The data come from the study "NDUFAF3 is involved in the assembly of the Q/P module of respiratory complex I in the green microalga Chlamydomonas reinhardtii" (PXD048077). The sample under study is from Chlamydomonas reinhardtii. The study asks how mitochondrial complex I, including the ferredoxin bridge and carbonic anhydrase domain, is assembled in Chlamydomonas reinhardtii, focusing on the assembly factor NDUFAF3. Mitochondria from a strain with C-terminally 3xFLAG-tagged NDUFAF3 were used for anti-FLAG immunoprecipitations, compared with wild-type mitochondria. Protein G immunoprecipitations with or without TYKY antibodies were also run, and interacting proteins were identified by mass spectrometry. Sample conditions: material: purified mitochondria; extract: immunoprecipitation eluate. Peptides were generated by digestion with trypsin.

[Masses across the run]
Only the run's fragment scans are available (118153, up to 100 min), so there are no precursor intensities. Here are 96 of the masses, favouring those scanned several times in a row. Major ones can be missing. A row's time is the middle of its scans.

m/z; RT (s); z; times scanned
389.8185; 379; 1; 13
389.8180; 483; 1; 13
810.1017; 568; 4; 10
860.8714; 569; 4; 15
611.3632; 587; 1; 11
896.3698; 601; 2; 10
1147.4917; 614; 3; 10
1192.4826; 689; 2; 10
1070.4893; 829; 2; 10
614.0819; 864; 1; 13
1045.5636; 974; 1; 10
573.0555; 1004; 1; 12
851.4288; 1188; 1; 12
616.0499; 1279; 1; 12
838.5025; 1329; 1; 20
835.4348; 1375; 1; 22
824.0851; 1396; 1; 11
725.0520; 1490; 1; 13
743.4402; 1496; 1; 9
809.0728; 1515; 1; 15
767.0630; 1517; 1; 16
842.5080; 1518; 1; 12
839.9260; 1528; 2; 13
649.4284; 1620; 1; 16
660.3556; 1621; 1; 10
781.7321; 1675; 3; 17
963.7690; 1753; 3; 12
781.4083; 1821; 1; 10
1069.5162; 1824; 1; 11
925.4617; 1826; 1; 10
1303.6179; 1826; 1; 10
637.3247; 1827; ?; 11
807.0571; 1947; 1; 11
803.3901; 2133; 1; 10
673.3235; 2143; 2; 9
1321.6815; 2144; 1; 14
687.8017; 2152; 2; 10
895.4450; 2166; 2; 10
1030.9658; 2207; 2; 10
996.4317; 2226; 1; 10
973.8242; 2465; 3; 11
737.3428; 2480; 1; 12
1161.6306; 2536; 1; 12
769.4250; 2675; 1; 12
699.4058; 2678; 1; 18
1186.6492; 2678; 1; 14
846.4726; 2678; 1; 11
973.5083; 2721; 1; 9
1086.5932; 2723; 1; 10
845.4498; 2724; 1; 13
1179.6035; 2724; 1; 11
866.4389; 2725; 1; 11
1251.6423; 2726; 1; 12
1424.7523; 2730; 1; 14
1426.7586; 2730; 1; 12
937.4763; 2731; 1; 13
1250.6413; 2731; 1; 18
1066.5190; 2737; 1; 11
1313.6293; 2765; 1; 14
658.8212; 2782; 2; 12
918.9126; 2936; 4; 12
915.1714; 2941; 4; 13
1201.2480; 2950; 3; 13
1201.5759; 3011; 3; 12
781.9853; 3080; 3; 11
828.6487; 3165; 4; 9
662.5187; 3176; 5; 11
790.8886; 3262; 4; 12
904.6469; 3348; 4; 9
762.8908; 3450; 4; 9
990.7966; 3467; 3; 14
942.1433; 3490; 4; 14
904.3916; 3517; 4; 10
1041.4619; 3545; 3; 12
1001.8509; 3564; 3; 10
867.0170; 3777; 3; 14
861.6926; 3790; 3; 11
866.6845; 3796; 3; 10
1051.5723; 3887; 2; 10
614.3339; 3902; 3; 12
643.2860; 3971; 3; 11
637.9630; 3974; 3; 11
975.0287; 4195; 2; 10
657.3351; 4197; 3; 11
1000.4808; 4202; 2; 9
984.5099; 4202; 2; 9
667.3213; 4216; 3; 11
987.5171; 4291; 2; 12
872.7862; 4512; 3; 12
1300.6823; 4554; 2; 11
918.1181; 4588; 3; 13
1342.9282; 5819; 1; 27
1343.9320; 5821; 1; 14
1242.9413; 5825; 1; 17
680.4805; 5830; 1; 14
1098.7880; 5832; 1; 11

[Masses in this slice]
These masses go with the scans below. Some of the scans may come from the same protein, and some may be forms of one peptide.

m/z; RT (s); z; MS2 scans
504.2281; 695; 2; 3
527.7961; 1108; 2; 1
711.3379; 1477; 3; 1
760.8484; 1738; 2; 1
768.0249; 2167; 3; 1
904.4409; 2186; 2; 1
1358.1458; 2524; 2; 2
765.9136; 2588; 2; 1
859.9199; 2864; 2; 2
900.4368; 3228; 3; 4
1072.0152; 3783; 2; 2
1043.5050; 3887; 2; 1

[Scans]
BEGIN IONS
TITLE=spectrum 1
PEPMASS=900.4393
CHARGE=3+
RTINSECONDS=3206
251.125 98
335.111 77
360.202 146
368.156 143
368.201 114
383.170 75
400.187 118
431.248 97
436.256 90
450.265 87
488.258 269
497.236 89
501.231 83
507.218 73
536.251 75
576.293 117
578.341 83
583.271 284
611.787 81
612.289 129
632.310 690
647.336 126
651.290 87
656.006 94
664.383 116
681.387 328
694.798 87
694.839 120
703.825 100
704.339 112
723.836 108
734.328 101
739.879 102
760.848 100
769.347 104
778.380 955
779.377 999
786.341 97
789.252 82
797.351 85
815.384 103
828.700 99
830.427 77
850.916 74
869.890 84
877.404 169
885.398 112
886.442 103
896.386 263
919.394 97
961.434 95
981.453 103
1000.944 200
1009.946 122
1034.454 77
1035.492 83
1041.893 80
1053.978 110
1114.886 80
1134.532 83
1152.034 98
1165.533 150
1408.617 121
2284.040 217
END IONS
Likeliest peptide: LLGNPVSPSGAEGGGPSGPSAMFGSGAGAGR, probability 90%
Annotated peaks: 360.202 y4, 488.258 y6, 497.236 internal PSGPSA, 583.271 y13++, 611.787 y14++, 632.310 y8, 681.387 b7, 703.825 y16++, 723.836 y17-NH3++, 760.848 y18++, 779.377 y9, 961.434 y23++, 981.453 y11, 1000.944 y24-H2O++, 1009.946 y24++, 1165.533 y13, 2284.040 y27-H2O

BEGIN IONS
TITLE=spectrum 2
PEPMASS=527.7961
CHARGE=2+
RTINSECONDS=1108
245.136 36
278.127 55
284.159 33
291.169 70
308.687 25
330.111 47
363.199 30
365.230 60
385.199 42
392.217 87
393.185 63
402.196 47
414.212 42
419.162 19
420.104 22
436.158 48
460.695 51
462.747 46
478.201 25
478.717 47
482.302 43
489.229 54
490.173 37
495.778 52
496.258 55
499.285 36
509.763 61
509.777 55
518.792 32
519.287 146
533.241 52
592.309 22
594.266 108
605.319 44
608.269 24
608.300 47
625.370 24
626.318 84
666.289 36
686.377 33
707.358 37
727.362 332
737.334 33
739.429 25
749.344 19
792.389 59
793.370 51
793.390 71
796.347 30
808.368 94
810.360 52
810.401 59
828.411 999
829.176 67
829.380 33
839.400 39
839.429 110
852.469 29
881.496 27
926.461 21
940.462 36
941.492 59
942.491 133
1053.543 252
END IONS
Likeliest peptide: ILTTAYTGSK, probability 99%
Annotated peaks: 291.169 y3, 392.217 y4, 482.302 b5-H2O, 518.792 parent-H2O++, 519.287 parent-NH3++, 608.300 y6-H2O, 626.318 y6, 727.362 y7, 810.401 y8-H2O, 828.411 y8, 941.492 y9

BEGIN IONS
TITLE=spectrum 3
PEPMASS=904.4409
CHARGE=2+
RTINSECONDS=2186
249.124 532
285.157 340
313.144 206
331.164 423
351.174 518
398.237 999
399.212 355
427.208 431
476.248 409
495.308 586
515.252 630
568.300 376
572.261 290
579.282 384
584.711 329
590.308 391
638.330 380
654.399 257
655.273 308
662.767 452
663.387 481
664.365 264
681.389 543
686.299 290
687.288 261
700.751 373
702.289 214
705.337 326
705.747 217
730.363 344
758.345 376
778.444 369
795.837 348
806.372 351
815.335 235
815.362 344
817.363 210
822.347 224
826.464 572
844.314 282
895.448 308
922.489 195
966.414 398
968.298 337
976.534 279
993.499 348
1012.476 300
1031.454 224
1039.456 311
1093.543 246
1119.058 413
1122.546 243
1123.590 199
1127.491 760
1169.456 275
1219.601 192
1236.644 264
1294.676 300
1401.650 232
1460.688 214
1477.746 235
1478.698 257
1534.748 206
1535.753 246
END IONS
Likeliest peptide: LLGNPVSPSGAEGGGPSGPSA, probability 99%
Annotated peaks: 285.157 internal LGN, 331.164 y4, 398.237 b4, 515.252 y6, 572.261 y7, 663.387 b7-H2O, 664.365 b7-NH3, 681.389 b7, 686.299 y9, 778.444 b8, 815.362 y10, 895.448 parent-H2O++, 922.489 b10, 1127.491 y14, 1219.601 b14-NH3, 1236.644 b14, 1460.688 b17-NH3, 1477.746 b17, 1534.748 b18, 1535.753 b18 isotope

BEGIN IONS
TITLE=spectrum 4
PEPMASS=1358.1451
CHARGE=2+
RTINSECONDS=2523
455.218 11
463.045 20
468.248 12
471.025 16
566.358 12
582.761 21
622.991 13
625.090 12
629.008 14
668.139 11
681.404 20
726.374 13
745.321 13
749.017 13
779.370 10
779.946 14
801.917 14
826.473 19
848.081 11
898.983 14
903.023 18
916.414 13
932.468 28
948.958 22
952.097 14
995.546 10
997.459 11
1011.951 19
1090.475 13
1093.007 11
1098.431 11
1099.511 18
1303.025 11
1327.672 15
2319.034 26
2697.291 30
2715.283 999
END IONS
Likeliest peptide: LLGNPVSPSGAEGGGPSGPSAM[+15.9949]FGSGAGAGR, probability 60%
Annotated peaks: 681.404 b7, 779.370 y9, 997.459 y11, 2715.283 parent

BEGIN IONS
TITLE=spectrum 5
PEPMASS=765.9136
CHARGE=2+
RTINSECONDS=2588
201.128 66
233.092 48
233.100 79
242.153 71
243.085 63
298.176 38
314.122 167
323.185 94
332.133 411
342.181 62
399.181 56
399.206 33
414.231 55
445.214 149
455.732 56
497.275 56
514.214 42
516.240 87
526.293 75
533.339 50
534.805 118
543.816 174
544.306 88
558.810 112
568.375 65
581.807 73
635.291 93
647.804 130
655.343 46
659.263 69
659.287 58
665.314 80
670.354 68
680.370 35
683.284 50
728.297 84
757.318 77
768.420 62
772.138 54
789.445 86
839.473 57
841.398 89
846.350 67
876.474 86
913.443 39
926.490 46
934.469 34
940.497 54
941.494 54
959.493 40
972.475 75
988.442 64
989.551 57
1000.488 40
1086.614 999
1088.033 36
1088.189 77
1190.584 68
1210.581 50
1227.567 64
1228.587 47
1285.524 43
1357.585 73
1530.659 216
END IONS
Likeliest peptide: EMAIPISQQTAITK, probability 90%
Annotated peaks: 233.092 a2, 298.176 internal PIS, 314.122 b3-H2O, 332.133 b3, 414.231 internal QTAI, 445.214 b4, 533.339 y5, 534.805 y10-H2O++, 543.816 y10++, 655.343 b6, 789.445 y7, 876.474 y8, 989.551 y9, 1086.614 y10

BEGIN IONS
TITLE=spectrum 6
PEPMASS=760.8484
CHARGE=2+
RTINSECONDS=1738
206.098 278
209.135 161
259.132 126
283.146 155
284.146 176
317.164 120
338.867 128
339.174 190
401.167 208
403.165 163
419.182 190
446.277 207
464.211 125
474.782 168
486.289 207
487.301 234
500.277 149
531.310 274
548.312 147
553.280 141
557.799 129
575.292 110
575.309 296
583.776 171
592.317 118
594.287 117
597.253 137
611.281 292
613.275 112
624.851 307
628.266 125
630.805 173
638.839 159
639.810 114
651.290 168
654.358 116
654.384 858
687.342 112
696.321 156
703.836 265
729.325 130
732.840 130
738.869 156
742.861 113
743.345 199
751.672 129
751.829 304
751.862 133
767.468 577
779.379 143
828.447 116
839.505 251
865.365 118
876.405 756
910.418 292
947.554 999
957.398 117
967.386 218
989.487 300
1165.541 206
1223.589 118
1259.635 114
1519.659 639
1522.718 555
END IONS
Against scan 1, this peptide measures about 1178.61 Da lighter. Shared peaks include that scan's y9, y13 and y16++.
Likeliest peptide: GGPSGPSAMFGSGAGAGR, probability 75%
Annotated peaks: 575.292 y7, 611.281 b8, 703.836 y16++, 779.379 y9, 910.418 y10, 1165.541 y13

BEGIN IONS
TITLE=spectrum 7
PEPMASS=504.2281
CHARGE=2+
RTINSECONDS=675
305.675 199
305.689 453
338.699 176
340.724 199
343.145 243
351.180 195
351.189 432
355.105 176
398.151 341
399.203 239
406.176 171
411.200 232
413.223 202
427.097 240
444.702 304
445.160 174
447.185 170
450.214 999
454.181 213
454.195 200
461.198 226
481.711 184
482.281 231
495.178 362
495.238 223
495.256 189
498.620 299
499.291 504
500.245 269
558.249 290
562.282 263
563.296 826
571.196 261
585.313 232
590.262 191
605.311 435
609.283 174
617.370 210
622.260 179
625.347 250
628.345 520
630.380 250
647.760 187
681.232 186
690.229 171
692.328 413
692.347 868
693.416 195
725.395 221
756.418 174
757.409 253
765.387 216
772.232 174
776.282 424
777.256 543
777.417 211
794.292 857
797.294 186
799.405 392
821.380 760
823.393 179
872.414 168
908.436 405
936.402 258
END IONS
Likeliest peptide: ADEELM[+15.9949]QR, probability 95%
Annotated peaks: 411.200 y6++, 445.160 b4, 450.214 y3, 558.249 b5, 563.296 y4, 628.345 y5-CH4SO, 692.347 y5, 821.380 y6, 872.414 y7-CH4SO, 936.402 y7

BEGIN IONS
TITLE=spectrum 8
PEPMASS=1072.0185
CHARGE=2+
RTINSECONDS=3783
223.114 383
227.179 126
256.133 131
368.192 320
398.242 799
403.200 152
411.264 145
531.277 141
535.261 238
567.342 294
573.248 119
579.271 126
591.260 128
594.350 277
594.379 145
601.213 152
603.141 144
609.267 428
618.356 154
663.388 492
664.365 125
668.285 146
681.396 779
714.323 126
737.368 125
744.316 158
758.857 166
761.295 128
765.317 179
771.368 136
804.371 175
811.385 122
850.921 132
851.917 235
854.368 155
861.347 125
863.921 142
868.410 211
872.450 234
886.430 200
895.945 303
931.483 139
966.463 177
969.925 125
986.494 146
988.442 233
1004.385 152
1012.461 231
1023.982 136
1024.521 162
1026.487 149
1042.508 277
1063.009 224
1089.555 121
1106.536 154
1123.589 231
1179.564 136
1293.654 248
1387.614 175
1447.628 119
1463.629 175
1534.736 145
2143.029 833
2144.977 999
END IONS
Relative to scan 3, this peptide measures about 335.16 Da heavier. Recurring here: scan 3's b4, b7 and b18.
Likeliest peptide: LLGNPVSPSGAEGGGPSGPSAMFG, probability 90%
Annotated peaks: 227.179 b2, 368.192 internal GNPV, 398.242 b4, 591.260 y6-H2O, 594.350 b6, 609.267 y6, 663.388 b7-H2O, 664.365 b7-NH3, 681.396 b7, 1063.009 parent-H2O++, 1293.654 b15, 1534.736 b18, 2143.029 parent

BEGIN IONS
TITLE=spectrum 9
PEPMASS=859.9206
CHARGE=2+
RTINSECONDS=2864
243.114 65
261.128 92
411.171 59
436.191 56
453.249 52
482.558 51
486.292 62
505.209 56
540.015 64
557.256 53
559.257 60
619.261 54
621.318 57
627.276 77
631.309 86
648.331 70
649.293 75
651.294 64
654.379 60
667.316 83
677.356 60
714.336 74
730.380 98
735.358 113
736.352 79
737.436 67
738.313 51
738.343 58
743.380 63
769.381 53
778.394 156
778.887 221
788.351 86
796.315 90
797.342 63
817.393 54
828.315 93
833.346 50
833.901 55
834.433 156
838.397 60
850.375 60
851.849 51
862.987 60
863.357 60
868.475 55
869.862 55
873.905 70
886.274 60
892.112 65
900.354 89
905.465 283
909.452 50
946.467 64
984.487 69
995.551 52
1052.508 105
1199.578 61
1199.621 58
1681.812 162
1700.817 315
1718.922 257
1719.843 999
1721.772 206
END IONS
Likeliest peptide: YPASTFFAVSNSATQK, probability 99%
Annotated peaks: 243.114 b2-H2O, 261.128 b2, 631.309 y6-NH3, 648.331 y6, 649.293 b6-H2O, 667.316 b6, 735.358 y7, 769.381 y15-H2O++, 778.394 y15++, 817.393 y8-NH3, 834.433 y8, 905.465 y9, 984.487 b9, 1199.621 y11

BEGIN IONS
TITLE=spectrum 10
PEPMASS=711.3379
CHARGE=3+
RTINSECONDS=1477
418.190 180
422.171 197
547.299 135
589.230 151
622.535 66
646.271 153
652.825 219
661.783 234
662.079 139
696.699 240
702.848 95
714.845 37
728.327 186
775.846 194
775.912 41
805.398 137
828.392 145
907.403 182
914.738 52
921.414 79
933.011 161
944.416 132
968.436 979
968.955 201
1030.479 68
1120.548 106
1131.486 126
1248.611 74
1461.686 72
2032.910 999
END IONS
Likeliest peptide: VPADSNSGVGEKADEELMQR, probability 90%
Annotated peaks: 547.299 y4, 702.848 y12++, 728.327 b8, 805.398 y6, 968.436 y18++, 1248.611 y10, 1461.686 y13, 2032.910 y19

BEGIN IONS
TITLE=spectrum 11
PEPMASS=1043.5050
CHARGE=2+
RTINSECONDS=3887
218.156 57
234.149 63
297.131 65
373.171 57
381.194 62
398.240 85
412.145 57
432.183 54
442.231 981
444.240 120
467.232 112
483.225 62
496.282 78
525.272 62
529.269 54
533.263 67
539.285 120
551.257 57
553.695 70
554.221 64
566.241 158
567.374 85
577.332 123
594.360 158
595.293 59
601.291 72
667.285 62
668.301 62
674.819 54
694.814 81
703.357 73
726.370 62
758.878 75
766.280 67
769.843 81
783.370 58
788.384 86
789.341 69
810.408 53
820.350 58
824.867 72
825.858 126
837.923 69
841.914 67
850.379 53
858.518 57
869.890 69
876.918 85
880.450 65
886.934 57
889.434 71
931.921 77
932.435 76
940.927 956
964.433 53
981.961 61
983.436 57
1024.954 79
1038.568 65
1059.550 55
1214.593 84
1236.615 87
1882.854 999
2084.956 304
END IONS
Compared with scan 8, this peptide measures about 57.03 Da lighter. Recurring here: that scan's b4 and b6. Moved by the same mass: that scan's b15 to 1236.615 (b14 here).
Likeliest peptide: LLGNPVSPSGAEGGGPSGPSAMF, probability 60%
Annotated peaks: 297.131 y2, 398.240 b4, 577.332 b6-NH3, 594.360 b6, 850.379 y9, 964.433 y11, 1236.615 b14

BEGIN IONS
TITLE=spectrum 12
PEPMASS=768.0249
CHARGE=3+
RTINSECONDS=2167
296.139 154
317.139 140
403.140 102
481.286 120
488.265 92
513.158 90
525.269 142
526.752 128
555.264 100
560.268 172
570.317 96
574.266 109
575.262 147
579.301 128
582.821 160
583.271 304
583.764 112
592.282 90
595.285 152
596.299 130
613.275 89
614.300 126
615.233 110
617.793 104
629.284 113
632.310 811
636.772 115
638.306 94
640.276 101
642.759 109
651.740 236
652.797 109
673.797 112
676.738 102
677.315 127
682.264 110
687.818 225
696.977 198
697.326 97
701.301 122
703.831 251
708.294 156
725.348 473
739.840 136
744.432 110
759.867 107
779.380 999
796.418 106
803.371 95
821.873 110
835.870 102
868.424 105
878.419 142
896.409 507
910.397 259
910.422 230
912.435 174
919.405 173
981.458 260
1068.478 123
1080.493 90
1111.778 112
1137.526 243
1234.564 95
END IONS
Relative to scan 1, the neutral mass is about 397.24 Da lighter. Recurring here: that scan's y6, y8, y9, y11, y13++ and y16++.
Likeliest peptide: PVSPSGAEGGGPSGPSAMFGSGAGAGR, probability 90%
Annotated peaks: 488.265 y6, 525.269 b6, 574.266 y13-H2O++, 583.271 y13++, 596.299 b7, 614.300 y8-H2O, 632.310 y8, 703.831 y16++, 725.348 b8, 779.380 y9, 896.409 b11, 910.422 y10, 981.458 y11, 1068.478 y12, 1080.493 b13, 1137.526 b14, 1234.564 b15

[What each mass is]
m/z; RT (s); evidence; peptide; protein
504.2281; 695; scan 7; ADEELM[+15.9949]QR; Uncharacterized protein (A0A2K3E093)
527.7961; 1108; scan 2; ILTTAYTGSK; Uncharacterized protein (A0A2K3DCZ6)
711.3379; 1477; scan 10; VPADSNSGVGEKADEELMQR; Uncharacterized protein (A0A2K3E093)
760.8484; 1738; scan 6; GGPSGPSAMFGSGAGAGR (uncertain); Uncharacterized protein (A0A2K3E093), if the peptide is right
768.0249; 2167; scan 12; PVSPSGAEGGGPSGPSAMFGSGAGAGR; Uncharacterized protein (A0A2K3E093)
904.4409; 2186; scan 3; LLGNPVSPSGAEGGGPSGPSA; Uncharacterized protein (A0A2K3E093)
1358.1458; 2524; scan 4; LLGNPVSPSGAEGGGPSGPSAM[+15.9949]FGSGAGAGR (uncertain); Uncharacterized protein (A0A2K3E093), if the peptide is right
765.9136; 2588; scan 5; EMAIPISQQTAITK; Band 7 domain-containing protein (A0A2K3CNF3)
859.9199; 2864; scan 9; YPASTFFAVSNSATQK; Uncharacterized protein (A0A2K3DCZ6)
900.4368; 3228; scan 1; LLGNPVSPSGAEGGGPSGPSAMFGSGAGAGR; Uncharacterized protein (A0A2K3E093)
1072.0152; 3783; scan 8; LLGNPVSPSGAEGGGPSGPSAMFG; Uncharacterized protein (A0A2K3E093)
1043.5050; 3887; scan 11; LLGNPVSPSGAEGGGPSGPSAMF (uncertain); Uncharacterized protein (A0A2K3E093), if the peptide is right

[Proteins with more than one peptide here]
- Scans 1, 3, 7, 8, 10 and 12: 6 peptides of Uncharacterized protein (CHLRE_02g077200v5, A0A2K3E093). These scans cover residues 218-268 of its 273 residues. Scans 4, 6 and 11 may belong here too.
- Scans 2 and 9: 2 peptides of Uncharacterized protein (CHLRE_09g398700v5, A0A2K3DCZ6). These scans cover residues 160-175 and 321-330 of its 370 residues.